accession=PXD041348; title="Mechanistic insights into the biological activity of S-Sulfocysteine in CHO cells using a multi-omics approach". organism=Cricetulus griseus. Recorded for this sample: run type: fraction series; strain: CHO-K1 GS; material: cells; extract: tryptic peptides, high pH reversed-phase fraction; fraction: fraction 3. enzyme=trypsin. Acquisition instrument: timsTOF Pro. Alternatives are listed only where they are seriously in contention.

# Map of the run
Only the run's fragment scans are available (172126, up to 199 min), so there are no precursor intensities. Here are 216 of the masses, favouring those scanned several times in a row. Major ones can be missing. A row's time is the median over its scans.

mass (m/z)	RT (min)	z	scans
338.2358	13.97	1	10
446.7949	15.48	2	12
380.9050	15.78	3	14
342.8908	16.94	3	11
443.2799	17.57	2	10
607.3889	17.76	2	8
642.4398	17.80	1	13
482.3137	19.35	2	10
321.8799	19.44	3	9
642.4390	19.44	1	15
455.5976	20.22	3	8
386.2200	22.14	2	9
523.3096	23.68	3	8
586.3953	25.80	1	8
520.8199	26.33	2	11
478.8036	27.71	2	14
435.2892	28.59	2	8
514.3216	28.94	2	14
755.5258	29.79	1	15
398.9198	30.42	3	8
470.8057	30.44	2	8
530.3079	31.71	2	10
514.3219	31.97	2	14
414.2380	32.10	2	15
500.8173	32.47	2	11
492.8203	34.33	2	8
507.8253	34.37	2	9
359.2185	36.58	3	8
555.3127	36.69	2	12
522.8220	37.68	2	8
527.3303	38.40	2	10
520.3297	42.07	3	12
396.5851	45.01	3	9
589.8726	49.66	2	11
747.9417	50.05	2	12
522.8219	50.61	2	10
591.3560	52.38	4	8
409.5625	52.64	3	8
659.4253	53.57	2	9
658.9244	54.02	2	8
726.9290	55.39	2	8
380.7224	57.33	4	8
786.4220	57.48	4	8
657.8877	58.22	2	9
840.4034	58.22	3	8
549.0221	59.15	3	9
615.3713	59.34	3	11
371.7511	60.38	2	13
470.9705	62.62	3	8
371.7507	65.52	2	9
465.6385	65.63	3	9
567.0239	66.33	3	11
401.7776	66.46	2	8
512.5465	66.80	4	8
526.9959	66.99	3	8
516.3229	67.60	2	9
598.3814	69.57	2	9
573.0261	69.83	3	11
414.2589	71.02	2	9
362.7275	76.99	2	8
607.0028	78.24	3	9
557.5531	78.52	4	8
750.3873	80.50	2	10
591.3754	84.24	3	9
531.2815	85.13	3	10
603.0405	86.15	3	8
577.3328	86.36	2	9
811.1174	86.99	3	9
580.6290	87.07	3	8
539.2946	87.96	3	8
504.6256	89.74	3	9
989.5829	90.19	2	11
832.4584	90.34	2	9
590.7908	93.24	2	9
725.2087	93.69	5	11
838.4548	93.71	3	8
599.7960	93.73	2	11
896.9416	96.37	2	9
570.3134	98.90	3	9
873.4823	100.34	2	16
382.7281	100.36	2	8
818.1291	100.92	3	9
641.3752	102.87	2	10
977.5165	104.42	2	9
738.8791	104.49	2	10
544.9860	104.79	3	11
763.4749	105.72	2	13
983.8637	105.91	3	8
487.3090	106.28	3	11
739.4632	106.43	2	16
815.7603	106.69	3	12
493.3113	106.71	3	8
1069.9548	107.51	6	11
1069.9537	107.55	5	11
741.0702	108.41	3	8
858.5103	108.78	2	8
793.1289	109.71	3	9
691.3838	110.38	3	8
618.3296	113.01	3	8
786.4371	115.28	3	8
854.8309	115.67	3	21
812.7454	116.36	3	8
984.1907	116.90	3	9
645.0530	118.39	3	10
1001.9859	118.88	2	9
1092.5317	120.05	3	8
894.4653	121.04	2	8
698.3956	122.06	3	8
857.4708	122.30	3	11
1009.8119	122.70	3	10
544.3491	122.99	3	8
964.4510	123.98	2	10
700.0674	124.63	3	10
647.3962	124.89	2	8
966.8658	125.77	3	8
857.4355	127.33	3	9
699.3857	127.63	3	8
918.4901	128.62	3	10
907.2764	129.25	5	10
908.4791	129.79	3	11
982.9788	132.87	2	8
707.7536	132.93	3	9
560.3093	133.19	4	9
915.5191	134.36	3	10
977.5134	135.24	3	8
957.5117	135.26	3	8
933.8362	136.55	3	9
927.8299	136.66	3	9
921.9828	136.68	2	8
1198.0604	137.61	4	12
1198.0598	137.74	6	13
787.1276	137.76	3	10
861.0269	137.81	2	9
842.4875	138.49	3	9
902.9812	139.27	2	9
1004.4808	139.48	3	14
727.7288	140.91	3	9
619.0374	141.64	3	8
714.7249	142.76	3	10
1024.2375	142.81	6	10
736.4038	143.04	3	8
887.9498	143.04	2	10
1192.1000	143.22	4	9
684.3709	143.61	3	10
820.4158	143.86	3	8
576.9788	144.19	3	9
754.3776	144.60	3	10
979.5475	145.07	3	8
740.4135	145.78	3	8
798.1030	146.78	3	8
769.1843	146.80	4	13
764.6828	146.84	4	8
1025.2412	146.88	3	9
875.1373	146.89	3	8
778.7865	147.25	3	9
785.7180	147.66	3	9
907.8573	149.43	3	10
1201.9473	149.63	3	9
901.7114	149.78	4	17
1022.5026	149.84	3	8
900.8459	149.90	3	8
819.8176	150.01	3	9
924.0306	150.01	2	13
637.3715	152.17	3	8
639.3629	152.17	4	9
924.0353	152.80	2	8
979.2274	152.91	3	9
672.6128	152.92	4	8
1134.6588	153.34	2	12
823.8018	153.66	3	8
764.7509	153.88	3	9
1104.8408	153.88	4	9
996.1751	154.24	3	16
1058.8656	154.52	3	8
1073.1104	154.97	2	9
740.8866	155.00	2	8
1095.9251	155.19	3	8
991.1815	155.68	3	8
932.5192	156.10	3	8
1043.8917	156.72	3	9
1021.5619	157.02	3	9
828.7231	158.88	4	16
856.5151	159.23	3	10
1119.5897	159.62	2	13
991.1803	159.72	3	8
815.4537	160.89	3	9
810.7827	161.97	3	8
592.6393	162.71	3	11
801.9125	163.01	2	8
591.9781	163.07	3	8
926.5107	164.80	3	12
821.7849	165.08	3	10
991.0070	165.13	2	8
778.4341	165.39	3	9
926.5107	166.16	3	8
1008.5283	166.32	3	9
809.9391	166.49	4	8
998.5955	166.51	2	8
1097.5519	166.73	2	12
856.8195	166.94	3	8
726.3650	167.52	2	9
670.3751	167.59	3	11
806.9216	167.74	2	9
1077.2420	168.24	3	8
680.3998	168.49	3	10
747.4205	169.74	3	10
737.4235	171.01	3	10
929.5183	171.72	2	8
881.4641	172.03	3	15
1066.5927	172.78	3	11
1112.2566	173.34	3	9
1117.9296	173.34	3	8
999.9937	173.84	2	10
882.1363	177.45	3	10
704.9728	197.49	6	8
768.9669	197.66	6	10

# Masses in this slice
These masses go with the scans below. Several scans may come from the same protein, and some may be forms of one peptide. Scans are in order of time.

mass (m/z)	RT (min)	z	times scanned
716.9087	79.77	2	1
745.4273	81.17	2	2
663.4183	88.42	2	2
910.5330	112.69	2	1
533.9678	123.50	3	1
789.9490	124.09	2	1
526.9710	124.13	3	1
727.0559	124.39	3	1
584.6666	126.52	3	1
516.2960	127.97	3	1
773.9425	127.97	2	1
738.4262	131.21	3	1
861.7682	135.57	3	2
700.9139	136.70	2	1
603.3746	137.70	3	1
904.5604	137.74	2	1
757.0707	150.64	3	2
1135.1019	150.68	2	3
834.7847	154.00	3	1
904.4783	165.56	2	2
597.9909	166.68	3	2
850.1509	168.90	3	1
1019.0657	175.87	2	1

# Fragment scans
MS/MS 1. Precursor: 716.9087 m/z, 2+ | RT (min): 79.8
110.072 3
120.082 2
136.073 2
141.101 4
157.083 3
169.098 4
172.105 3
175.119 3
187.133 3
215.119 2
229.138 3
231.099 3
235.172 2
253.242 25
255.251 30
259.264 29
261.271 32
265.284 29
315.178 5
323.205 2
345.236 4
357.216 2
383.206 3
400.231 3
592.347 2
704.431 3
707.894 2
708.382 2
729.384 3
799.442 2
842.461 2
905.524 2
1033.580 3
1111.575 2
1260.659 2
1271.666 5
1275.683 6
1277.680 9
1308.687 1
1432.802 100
Explained peaks:
175.119 y1
383.206 y4-NH3
400.231 y4
704.431 b4
707.894 precursor-H2O++
708.382 precursor-NH3++
729.384 y7
842.461 y8
1033.580 b7
1432.802 precursor
Suggested sequence: (+304.21)-NATLSLEPAGR
ID confidence: 70%
From: Acyl-coenzyme A thioesterase 1 (LOC100772859, A0A8C2LJS3), if the peptide is right

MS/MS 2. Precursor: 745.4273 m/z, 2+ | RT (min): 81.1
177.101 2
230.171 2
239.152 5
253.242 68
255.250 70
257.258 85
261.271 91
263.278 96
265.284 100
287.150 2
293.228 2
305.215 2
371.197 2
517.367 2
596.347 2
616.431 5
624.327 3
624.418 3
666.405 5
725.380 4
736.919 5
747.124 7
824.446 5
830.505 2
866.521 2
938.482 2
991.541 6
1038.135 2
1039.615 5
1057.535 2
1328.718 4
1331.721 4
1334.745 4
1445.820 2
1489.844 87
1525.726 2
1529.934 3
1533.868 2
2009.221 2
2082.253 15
Explained peaks:
305.215 cleaved tag
624.327 b3
666.405 y3
725.380 b4
736.919 precursor-NH3++
824.446 b5
866.521 y5
938.482 b6
1489.844 precursor
Suggested sequence: (+304.21)-DGFTVNTK(+304.21)
ID confidence: 90%
From: Tetratricopeptide repeat domain 13 (Ttc13, A0A061IDV8)

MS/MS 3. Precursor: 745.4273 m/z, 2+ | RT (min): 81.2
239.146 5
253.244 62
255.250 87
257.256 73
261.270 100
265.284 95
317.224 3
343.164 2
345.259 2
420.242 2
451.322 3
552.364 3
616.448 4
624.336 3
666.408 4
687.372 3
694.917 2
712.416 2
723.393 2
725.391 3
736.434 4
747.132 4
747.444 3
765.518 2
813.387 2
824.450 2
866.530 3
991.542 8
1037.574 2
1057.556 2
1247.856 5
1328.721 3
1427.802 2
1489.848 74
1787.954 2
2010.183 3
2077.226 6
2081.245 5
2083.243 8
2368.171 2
The same precursor as scan 2 and at about the same time. The peaks in common include scan 2's b3, b4, b5, y3 and y5.
Explained peaks:
420.242 b1
451.322 y1
552.364 y2
624.336 b3
666.408 y3
725.391 b4
736.434 precursor-H2O++
824.450 b5
866.530 y5
1489.848 precursor
Suggested sequence: (+304.21)-DGFTVNTK(+304.21)
ID confidence: 90%
From: Tetratricopeptide repeat domain 13 (Ttc13, A0A061IDV8)

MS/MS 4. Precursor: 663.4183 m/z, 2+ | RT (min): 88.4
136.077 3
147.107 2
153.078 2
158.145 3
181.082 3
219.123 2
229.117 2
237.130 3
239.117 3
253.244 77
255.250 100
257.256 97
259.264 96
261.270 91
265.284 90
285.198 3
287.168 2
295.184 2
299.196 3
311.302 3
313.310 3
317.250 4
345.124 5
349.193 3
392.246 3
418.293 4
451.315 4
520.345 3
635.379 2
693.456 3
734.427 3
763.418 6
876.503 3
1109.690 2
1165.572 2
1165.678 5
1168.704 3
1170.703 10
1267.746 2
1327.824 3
Explained peaks: -
Suggested sequence: not identified

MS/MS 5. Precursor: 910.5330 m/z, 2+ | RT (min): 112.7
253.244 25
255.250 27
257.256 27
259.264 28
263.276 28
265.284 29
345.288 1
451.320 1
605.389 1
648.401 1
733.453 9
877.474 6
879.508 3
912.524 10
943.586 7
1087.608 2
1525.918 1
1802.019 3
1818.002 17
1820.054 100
Explained peaks:
451.320 y1
648.401 b3
733.453 y4
877.474 b5
943.586 y6
1087.608 b7
1820.054 precursor
Suggested sequence: (+304.21)-VMLNDPLPGQK(+304.21)
ID confidence: 90%
From: Tetratricopeptide repeat domain 13 (Ttc13, A0A061IDV8)

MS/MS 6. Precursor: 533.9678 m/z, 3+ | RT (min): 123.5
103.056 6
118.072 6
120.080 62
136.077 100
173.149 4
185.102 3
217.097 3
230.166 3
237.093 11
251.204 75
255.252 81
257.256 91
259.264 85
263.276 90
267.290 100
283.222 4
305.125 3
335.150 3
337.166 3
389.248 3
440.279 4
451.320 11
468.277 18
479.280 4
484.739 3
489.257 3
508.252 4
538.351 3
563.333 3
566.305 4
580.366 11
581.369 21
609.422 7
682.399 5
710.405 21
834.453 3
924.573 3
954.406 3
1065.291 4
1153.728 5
Explained peaks:
120.080 Imm-F
136.077 Imm-Y
440.279 a1
451.320 y1
468.277 b1
563.333 y2-NH3
580.366 y2
581.369 b2
682.399 a3
710.405 b3
Suggested sequence: (+304.21)-YLEYFEK(+304.21)
ID confidence: 95%
From: Tetratricopeptide repeat domain 13 (Ttc13, A0A061IDV8)

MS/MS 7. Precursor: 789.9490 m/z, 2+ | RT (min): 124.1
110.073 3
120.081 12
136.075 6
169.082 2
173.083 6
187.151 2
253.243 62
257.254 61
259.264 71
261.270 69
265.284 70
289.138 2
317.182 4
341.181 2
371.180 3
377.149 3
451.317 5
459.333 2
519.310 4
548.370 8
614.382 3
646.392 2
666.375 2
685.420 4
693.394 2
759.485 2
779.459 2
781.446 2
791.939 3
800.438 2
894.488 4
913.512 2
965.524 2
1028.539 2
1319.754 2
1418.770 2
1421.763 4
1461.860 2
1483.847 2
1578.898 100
Explained peaks:
120.081 Imm-F
136.075 Imm-Y
451.317 y1
519.310 b2
614.382 y2
666.375 b3
685.420 y3
779.459 b4
781.446 precursor-NH3++
800.438 y4
894.488 b5
965.524 b6
1578.898 precursor
Suggested sequence: (+304.21)-VDFIDAYK(+304.21)
ID confidence: 90%
From: Tetratricopeptide repeat domain 13 (Ttc13, A0A061IDV8)

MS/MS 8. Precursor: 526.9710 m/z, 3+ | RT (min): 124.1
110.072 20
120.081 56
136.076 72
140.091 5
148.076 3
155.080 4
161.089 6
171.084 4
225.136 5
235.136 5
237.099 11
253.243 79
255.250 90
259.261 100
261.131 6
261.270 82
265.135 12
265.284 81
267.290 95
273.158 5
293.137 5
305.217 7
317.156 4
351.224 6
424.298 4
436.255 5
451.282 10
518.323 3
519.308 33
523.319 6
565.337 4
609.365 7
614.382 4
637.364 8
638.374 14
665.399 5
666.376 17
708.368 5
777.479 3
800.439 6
Same neutral mass as scan 7, at another charge and at about the same time. Shared peaks include scan 7's b2, b3, y2 and y4.
Explained peaks:
120.081 Imm-F
136.076 Imm-Y
305.217 cleaved tag
519.308 b2
614.382 y2
638.374 a3
666.376 b3
800.439 y4
Suggested sequence: (+304.21)-VDFIDAYK(+304.21)
ID confidence: 95%
From: Tetratricopeptide repeat domain 13 (Ttc13, A0A061IDV8)

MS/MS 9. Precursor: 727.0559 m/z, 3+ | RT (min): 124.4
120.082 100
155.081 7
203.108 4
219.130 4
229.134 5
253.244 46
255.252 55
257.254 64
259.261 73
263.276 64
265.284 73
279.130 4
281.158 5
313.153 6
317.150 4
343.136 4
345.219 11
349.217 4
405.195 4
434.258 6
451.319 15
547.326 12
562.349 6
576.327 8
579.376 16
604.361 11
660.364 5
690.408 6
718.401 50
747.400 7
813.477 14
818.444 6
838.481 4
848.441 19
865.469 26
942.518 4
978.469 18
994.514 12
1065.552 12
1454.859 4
Explained peaks:
120.082 Imm-F
434.258 b1
451.319 y1
562.349 y2-NH3
579.376 y2
604.361 b3
690.408 a4
718.401 b4
813.477 y4
848.441 b5-NH3
865.469 b5
942.518 y5
994.514 b6
1065.552 b7
Suggested sequence: (+304.21)-ELGNFEAATESFQK(+304.21)
ID confidence: 99%
From: Tetratricopeptide repeat domain 13 (Ttc13, A0A061IDV8)

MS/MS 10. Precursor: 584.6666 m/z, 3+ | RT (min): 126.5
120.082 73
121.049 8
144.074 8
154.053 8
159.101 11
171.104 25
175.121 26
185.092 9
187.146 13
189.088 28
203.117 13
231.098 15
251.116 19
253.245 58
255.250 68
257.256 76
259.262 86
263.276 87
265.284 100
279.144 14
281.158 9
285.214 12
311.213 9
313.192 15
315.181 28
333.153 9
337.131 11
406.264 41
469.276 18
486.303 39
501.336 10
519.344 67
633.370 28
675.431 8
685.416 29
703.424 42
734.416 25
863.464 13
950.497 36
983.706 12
Explained peaks:
120.082 Imm-F
175.121 y1
406.264 b1
469.276 y4-NH3
486.303 y4
501.336 b2-H2O
519.344 b2
633.370 y5
675.431 a4
685.416 b4-H2O
703.424 b4
734.416 y6
863.464 y7
950.497 y8
Suggested sequence: (+304.21)-TLPSVSETFPTLR
ID confidence: 99%
From: Tetratricopeptide repeat domain 13 (Ttc13, A0A061IDV8)

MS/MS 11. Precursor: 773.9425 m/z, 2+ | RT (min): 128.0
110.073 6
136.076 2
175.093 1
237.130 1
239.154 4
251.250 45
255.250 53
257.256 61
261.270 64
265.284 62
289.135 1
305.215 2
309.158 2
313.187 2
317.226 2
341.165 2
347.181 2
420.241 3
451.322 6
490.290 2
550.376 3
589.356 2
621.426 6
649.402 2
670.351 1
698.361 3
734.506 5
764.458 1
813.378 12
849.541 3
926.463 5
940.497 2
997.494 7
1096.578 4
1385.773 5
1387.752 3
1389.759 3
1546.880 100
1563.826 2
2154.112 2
Explained peaks:
305.215 cleaved tag
420.241 b1
451.322 y1
490.290 y6-NH3++
621.426 y3
670.351 a3
698.361 b3
734.506 y4
813.378 b4
849.541 y5
926.463 b5
997.494 b6
1096.578 b7
1546.880 precursor
Suggested sequence: (+304.21)-DMFDIAVK(+304.21)
ID confidence: 90%
From: Tetratricopeptide repeat domain 13 (Ttc13, A0A061IDV8)

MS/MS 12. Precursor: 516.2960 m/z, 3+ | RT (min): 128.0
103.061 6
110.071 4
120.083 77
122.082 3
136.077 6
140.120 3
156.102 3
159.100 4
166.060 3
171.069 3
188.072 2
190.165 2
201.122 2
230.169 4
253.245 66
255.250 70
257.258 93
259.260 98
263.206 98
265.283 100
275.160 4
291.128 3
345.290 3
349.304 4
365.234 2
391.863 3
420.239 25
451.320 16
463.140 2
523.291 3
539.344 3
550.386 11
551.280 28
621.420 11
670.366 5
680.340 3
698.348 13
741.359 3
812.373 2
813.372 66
Same neutral mass as scan 11, in a different charge state and at about the same time. The peaks in common include that scan's b1, b3, b4, y1 and y3.
Explained peaks:
420.239 b1
451.320 y1
550.386 y2
551.280 b2
621.420 y3
680.340 b3-H2O
698.348 b3
813.372 b4
Suggested sequence: (+304.21)-DMFDIAVK(+304.21)
ID confidence: 99%
From: Tetratricopeptide repeat domain 13 (Ttc13, A0A061IDV8)

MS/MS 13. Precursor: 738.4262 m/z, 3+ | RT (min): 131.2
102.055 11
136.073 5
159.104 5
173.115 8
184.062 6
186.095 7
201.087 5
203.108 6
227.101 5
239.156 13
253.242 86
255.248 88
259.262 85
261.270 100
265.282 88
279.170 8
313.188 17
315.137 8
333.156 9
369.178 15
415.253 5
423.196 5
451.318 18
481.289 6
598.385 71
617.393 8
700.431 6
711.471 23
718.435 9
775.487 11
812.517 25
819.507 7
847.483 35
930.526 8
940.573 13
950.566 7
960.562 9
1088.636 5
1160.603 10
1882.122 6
Explained peaks:
102.055 Imm-E
451.318 y1
598.385 y2
617.393 internal PSK(+304.21)
711.471 y3
718.435 internal PSK(+304.21)T
812.517 y4
847.483 internal PSK(+304.21)TE
930.526 b6
940.573 y5
950.566 y11++
960.562 internal PSK(+304.21)TEI
1160.603 b8
1882.122 y11-H2O
Suggested sequence: (+42.01)-AAEPSK(+304.21)TEIQTLFK(+304.21)
ID confidence: 99%
From: ADP-ribosylation factor GTPase-activating protein 2 (Arfgap2, A0A8C2QFT1)

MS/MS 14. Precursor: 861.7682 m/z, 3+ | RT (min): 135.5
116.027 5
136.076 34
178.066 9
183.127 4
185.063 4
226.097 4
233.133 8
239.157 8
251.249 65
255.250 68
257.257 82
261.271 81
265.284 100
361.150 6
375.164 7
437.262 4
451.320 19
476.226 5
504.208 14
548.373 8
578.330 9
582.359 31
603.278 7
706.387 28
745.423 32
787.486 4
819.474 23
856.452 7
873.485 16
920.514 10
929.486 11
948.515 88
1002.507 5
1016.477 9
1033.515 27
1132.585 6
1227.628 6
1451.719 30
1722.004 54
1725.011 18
Explained peaks:
136.076 Imm-Y
375.164 internal PYN
451.320 y1
504.208 internal EPYN
578.330 b2
582.359 y2
603.278 internal PYNEV
706.387 b3
745.423 y3
819.474 b4
856.452 y4-NH3
873.485 y4
948.515 b5
1033.515 y5
1132.585 y6
1451.719 b9
Suggested sequence: (+304.21)-C(+57.02)LQLEPYNEVC(+57.02)QYMK(+304.21)
ID confidence: 99%
From: Tetratricopeptide repeat domain 13 (Ttc13, A0A061IDV8)

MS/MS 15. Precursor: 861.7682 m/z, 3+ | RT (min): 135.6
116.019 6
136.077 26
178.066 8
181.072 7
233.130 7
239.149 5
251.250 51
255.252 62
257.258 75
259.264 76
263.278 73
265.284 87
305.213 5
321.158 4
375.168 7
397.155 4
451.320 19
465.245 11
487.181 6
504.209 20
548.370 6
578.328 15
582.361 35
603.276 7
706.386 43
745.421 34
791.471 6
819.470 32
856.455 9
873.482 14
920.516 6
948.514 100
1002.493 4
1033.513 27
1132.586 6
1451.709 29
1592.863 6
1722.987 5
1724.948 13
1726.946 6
Same precursor as scan 14 and at about the same time. Recurring here: that scan's b5, b9, y1, y2, y3, y4, y5 and y6.
Explained peaks:
136.077 Imm-Y
305.213 cleaved tag
375.168 internal PYN
451.320 y1
465.245 b1
504.209 internal EPYN
578.328 b2
582.361 y2
603.276 internal PYNEV
706.386 b3
745.421 y3
791.471 a4
819.470 b4
856.455 y4-NH3
873.482 y4
920.516 a5
948.514 b5
1033.513 y5
1132.586 y6
1451.709 b9
Suggested sequence: (+304.21)-C(+57.02)LQLEPYNEVC(+57.02)QYMK(+304.21)
ID confidence: 99%
From: Tetratricopeptide repeat domain 13 (Ttc13, A0A061IDV8)

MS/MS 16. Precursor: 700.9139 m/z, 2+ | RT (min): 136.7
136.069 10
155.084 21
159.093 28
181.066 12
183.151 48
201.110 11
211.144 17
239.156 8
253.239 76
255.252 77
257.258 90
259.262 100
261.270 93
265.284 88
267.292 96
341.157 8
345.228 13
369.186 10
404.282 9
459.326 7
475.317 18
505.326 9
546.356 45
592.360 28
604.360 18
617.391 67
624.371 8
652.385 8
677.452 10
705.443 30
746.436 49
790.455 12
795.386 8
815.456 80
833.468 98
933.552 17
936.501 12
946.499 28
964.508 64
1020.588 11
Explained peaks: -
Suggested sequence: no confident match

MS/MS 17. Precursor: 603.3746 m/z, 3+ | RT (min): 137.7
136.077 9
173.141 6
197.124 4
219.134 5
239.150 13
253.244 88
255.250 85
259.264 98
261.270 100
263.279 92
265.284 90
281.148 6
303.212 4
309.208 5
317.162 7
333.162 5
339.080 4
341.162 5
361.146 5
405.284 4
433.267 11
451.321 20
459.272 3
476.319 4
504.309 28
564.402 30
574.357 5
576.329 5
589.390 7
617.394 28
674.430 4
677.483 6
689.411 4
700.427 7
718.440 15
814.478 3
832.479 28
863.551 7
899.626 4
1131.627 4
Explained peaks:
405.284 a1
433.267 b1
451.321 y1
476.319 a2
504.309 b2
564.402 y2
589.390 a3
617.394 b3
677.483 y3
700.427 b4-H2O
718.440 b4
814.478 b5-H2O
832.479 b5
863.551 y5
1131.627 b8
Suggested sequence: (+304.21)-QALTNLGEILK(+304.21)
ID confidence: 99%
From: 2-iminobutanoate/2-iminopropanoate deaminase (Rida, A0A9J7K1U6)

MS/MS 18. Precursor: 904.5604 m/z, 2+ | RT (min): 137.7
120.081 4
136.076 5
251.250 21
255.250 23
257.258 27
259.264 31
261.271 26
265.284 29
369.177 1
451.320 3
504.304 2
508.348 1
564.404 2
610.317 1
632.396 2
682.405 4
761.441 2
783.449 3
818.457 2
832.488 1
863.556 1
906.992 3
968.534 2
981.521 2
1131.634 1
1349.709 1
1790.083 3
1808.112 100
The same neutral mass as scan 17, at another charge and at about the same time. The peaks in common include that scan's b2, b5, b8, y1, y2 and y5.
Explained peaks:
451.320 y1
504.304 b2
564.404 y2
832.488 b5
863.556 y5
1131.634 b8
1808.112 precursor
Suggested sequence: (+304.21)-QALTNLGEILK(+304.21)
ID confidence: 90%
From: 2-iminobutanoate/2-iminopropanoate deaminase (Rida, A0A9J7K1U6)

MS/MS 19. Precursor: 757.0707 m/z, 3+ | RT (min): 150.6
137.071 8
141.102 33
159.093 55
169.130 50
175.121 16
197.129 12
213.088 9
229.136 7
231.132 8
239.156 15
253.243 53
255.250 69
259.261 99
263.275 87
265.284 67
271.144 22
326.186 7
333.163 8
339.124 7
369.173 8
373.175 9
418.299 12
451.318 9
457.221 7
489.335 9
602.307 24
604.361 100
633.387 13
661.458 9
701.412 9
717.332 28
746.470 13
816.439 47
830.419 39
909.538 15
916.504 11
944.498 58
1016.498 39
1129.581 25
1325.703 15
Explained peaks:
159.093 Imm-W
175.121 y1
197.129 internal PV
213.088 internal DP
326.186 y3-NH3
418.299 b1
457.221 y4-NH3
489.335 b2
602.307 y5
604.361 b3
701.412 b4
717.332 y6
816.439 b5
830.419 y7
916.504 a6
944.498 b6
1016.498 y8
1129.581 y9
1325.703 y11
Suggested sequence: (+304.21)-IADPDQPVLWLDQMPAR
ID confidence: 99%
From: Tetratricopeptide repeat domain 13 (Ttc13, A0A061IDV8)

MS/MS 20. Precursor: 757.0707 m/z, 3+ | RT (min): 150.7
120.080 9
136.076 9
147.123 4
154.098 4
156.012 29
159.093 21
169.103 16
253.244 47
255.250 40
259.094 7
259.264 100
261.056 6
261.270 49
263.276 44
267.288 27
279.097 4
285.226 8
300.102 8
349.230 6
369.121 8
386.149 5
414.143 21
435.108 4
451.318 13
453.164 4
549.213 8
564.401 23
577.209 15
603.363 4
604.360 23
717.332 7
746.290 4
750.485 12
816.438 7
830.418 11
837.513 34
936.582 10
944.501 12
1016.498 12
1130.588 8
Same precursor as scan 19 and at about the same time. The peaks in common include that scan's b3, b5, b6, y6, y7 and y8.
Explained peaks:
159.093 Imm-W
604.360 b3
717.332 y6
816.438 b5
830.418 y7
944.501 b6
1016.498 y8
Suggested sequence: (+304.21)-IADPDQPVLWLDQMPAR
ID confidence: 90%
From: Tetratricopeptide repeat domain 13 (Ttc13, A0A061IDV8)

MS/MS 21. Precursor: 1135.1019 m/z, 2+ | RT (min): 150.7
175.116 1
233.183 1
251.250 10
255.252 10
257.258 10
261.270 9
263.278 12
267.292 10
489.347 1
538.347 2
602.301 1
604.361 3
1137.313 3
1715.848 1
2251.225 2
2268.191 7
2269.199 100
The same neutral mass as scan 19, in a different charge state and at about the same time. Recurring here: that scan's b3, y1 and y5.
Explained peaks:
175.116 y1
602.301 y5
604.361 b3
2269.199 precursor
Suggested sequence: (+304.21)-IADPDQPVLWLDQMPAR
ID confidence: 60%
From: Tetratricopeptide repeat domain 13 (Ttc13, A0A061IDV8), if the peptide is right

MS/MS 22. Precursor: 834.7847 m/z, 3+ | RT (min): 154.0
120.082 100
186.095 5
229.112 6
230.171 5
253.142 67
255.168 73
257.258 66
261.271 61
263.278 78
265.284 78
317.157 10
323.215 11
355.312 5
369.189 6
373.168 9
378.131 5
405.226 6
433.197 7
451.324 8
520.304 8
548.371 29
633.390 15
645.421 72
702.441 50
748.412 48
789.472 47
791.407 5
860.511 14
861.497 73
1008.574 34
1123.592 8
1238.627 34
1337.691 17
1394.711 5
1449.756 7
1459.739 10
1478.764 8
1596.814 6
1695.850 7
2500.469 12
Explained peaks:
120.082 Imm-F
323.215 y3++
373.168 internal DVGT
378.131 internal FDD
451.324 y1
520.304 b2
548.371 y2
633.390 b3
645.421 y3
702.441 y4
748.412 b4
789.472 y5
860.511 y6
861.497 b5
1008.574 b6
1123.592 b7
1238.627 b8
1337.691 b9
1394.711 b10
1695.850 b13-H2O
Suggested sequence: (+304.21)-SQLDLFDDVGTFASGPPK(+304.21)
ID confidence: 99%
From: ADP-ribosylation factor GTPase-activating protein 2 (Arfgap2, A0A8C2QFT1)

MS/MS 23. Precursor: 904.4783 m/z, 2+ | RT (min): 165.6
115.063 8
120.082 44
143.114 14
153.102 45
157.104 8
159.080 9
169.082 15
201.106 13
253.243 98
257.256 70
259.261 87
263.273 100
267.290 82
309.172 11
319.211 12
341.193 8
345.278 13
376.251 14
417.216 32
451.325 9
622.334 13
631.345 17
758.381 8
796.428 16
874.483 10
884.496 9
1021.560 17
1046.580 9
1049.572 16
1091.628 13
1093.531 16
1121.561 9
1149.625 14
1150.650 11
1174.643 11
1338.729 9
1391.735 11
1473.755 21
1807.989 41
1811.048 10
Explained peaks:
120.082 Imm-F
376.251 b1
417.216 y4
874.483 b7
1021.560 b8
1149.625 b10
1391.735 b12
Suggested sequence: (+304.21)-APSLGGSFAGIEPMGL
ID confidence: 60%
From: a variant or close relative of Acyl-coenzyme A thioesterase 1 (LOC100772859, A0A8C2LJS3), if the peptide is right

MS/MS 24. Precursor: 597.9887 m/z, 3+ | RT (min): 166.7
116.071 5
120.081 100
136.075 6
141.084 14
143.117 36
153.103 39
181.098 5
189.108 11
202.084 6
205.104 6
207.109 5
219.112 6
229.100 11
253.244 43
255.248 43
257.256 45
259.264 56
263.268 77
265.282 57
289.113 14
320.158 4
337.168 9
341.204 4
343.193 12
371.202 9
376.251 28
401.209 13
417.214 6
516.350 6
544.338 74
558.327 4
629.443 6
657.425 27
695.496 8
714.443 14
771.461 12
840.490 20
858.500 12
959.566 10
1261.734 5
Explained peaks:
120.081 Imm-F
320.158 y3
376.251 b1
417.214 y4
516.350 a3
544.338 b3
657.425 b4
714.443 b5
771.461 b6
840.490 b7-H2O
858.500 b7
Suggested sequence: (+304.21)-APALGGSFAGIEPMGL
ID confidence: 99%
From: Acyl-coenzyme A thioesterase 1 (LOC100772859, A0A8C2LJS3)

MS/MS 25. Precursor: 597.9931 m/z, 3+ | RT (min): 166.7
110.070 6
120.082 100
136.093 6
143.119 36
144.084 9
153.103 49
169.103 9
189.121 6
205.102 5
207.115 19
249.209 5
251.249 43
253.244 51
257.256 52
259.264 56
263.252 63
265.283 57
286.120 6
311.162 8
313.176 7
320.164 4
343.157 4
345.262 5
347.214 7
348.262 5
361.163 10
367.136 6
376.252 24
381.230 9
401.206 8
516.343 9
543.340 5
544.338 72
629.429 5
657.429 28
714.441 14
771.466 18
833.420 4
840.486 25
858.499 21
Same precursor as scan 24 and at about the same time. Shared peaks include that scan's b1, b3, b4, b5, b6, b7 and y3.
Explained peaks:
120.082 Imm-F
189.121 y2
286.120 internal PMG
320.164 y3
348.262 a1
376.252 b1
516.343 a3
544.338 b3
629.429 a4
657.429 b4
714.441 b5
771.466 b6
840.486 b7-H2O
858.499 b7
Suggested sequence: (+304.21)-APALGGSFAGIEPMGL
ID confidence: 99%
From: Acyl-coenzyme A thioesterase 1 (LOC100772859, A0A8C2LJS3)

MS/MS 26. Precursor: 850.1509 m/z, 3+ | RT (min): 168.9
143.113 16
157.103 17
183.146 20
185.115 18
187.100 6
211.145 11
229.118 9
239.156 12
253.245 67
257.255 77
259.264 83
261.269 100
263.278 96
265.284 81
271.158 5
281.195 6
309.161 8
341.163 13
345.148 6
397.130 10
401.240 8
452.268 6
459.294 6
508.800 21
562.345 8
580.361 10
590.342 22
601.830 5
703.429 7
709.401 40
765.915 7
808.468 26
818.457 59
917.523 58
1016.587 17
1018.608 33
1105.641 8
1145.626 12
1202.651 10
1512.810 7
Explained peaks:
562.345 a3
580.361 y2
590.342 b3
703.429 b4
709.401 y3
808.468 y4
818.457 b5
917.523 b6
1016.587 b7
1018.608 y6
1105.641 y7
1145.626 b8
1202.651 b9
1512.810 b12-H2O
Suggested sequence: (+304.21)-DGLLDVVEGLQSPLVEEK(+304.21)
ID confidence: 99%
From: Acyl-coenzyme A thioesterase 1 (LOC100772859, A0A8C2LJS3)

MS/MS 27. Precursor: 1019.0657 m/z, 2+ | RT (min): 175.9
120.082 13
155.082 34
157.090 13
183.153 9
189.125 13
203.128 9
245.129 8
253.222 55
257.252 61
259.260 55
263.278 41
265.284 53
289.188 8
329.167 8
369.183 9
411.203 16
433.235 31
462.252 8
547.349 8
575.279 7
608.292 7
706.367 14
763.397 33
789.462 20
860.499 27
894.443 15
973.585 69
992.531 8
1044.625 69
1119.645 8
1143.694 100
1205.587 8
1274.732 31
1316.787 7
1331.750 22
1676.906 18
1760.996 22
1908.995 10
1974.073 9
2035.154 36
Explained peaks:
120.082 Imm-F
155.082 internal GP
189.125 y2
245.129 internal PF
462.252 y5
547.349 b2
575.279 internal PFTTAG
706.367 y7
763.397 y8
789.462 b4
860.499 b5
894.443 y9
973.585 b6
1044.625 b7
1143.694 b8
1274.732 b9
1331.750 b10
1676.906 b13
Suggested sequence: (+304.21)-IEIEAIAVMGPFTTAGL
ID confidence: 99%
From: 2-iminobutanoate/2-iminopropanoate deaminase (Rida, A0A9J7K1U6)

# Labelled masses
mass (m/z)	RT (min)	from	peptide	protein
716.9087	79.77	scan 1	(+304.21)-NATLSLEPAGR (uncertain)	Acyl-coenzyme A thioesterase 1 (A0A8C2LJS3), if the peptide is right
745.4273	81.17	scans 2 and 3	(+304.21)-DGFTVNTK(+304.21)	Ttc13
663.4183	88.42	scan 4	unassigned	-
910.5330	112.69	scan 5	(+304.21)-VMLNDPLPGQK(+304.21)	Ttc13
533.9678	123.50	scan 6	(+304.21)-YLEYFEK(+304.21)	Ttc13
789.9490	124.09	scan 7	(+304.21)-VDFIDAYK(+304.21)	Ttc13
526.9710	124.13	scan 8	(+304.21)-VDFIDAYK(+304.21)	Ttc13
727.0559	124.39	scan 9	(+304.21)-ELGNFEAATESFQK(+304.21)	Ttc13
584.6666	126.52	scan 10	(+304.21)-TLPSVSETFPTLR	Ttc13
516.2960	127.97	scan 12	(+304.21)-DMFDIAVK(+304.21)	Ttc13
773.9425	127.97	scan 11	(+304.21)-DMFDIAVK(+304.21)	Ttc13
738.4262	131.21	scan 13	(+42.01)-AAEPSK(+304.21)TEIQTLFK(+304.21)	Arfgap2
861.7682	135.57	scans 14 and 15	(+304.21)-C(+57.02)LQLEPYNEVC(+57.02)QYMK(+304.21)	Ttc13
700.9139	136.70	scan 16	unassigned	-
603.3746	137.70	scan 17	(+304.21)-QALTNLGEILK(+304.21)	Rida
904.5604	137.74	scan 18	(+304.21)-QALTNLGEILK(+304.21)	Rida
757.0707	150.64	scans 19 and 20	(+304.21)-IADPDQPVLWLDQMPAR	Ttc13
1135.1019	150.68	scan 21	(+304.21)-IADPDQPVLWLDQMPAR (uncertain)	Ttc13, if the peptide is right
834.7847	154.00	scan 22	(+304.21)-SQLDLFDDVGTFASGPPK(+304.21)	Arfgap2
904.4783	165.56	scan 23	(+304.21)-APSLGGSFAGIEPMGL (uncertain)	a variant or close relative of Acyl-coenzyme A thioesterase 1 (A0A8C2LJS3), if the peptide is right
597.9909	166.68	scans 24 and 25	(+304.21)-APALGGSFAGIEPMGL	Acyl-coenzyme A thioesterase 1 (A0A8C2LJS3)
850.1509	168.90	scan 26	(+304.21)-DGLLDVVEGLQSPLVEEK(+304.21)	Acyl-coenzyme A thioesterase 1 (A0A8C2LJS3)
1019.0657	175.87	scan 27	(+304.21)-IEIEAIAVMGPFTTAGL	Rida

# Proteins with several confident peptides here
- Scans 2, 3, 5, 6, 7, 8, 9, 10, 11, 12, 14, 15, 19 and 20: 9 peptides of Tetratricopeptide repeat domain 13 (Ttc13, A0A061IDV8). These scans cover residues 300-307, 315-328, 363-377, 397-407, 550-557, 561-577, 599-605, 655-662 and 816-828 of its 846 residues. Scan 21 may belong here too.
- Scans 13 and 22: 2 peptides of ADP-ribosylation factor GTPase-activating protein 2 (Arfgap2, A0A8C2QFT1). These scans cover residues 2-15 and 353-370 of its 534 residues.
- Scans 17, 18 and 27: 2 peptides of 2-iminobutanoate/2-iminopropanoate deaminase (Rida, A0A9J7K1U6). These scans cover residues 57-67 and 121-137 of its 137 residues.
- Scans 24, 25 and 26: 2 peptides of Acyl-coenzyme A thioesterase 1 (LOC100772859, A0A8C2LJS3). These scans cover residues 108-123 and 330-347 of its 455 residues. Scans 1 and 23 may belong here too.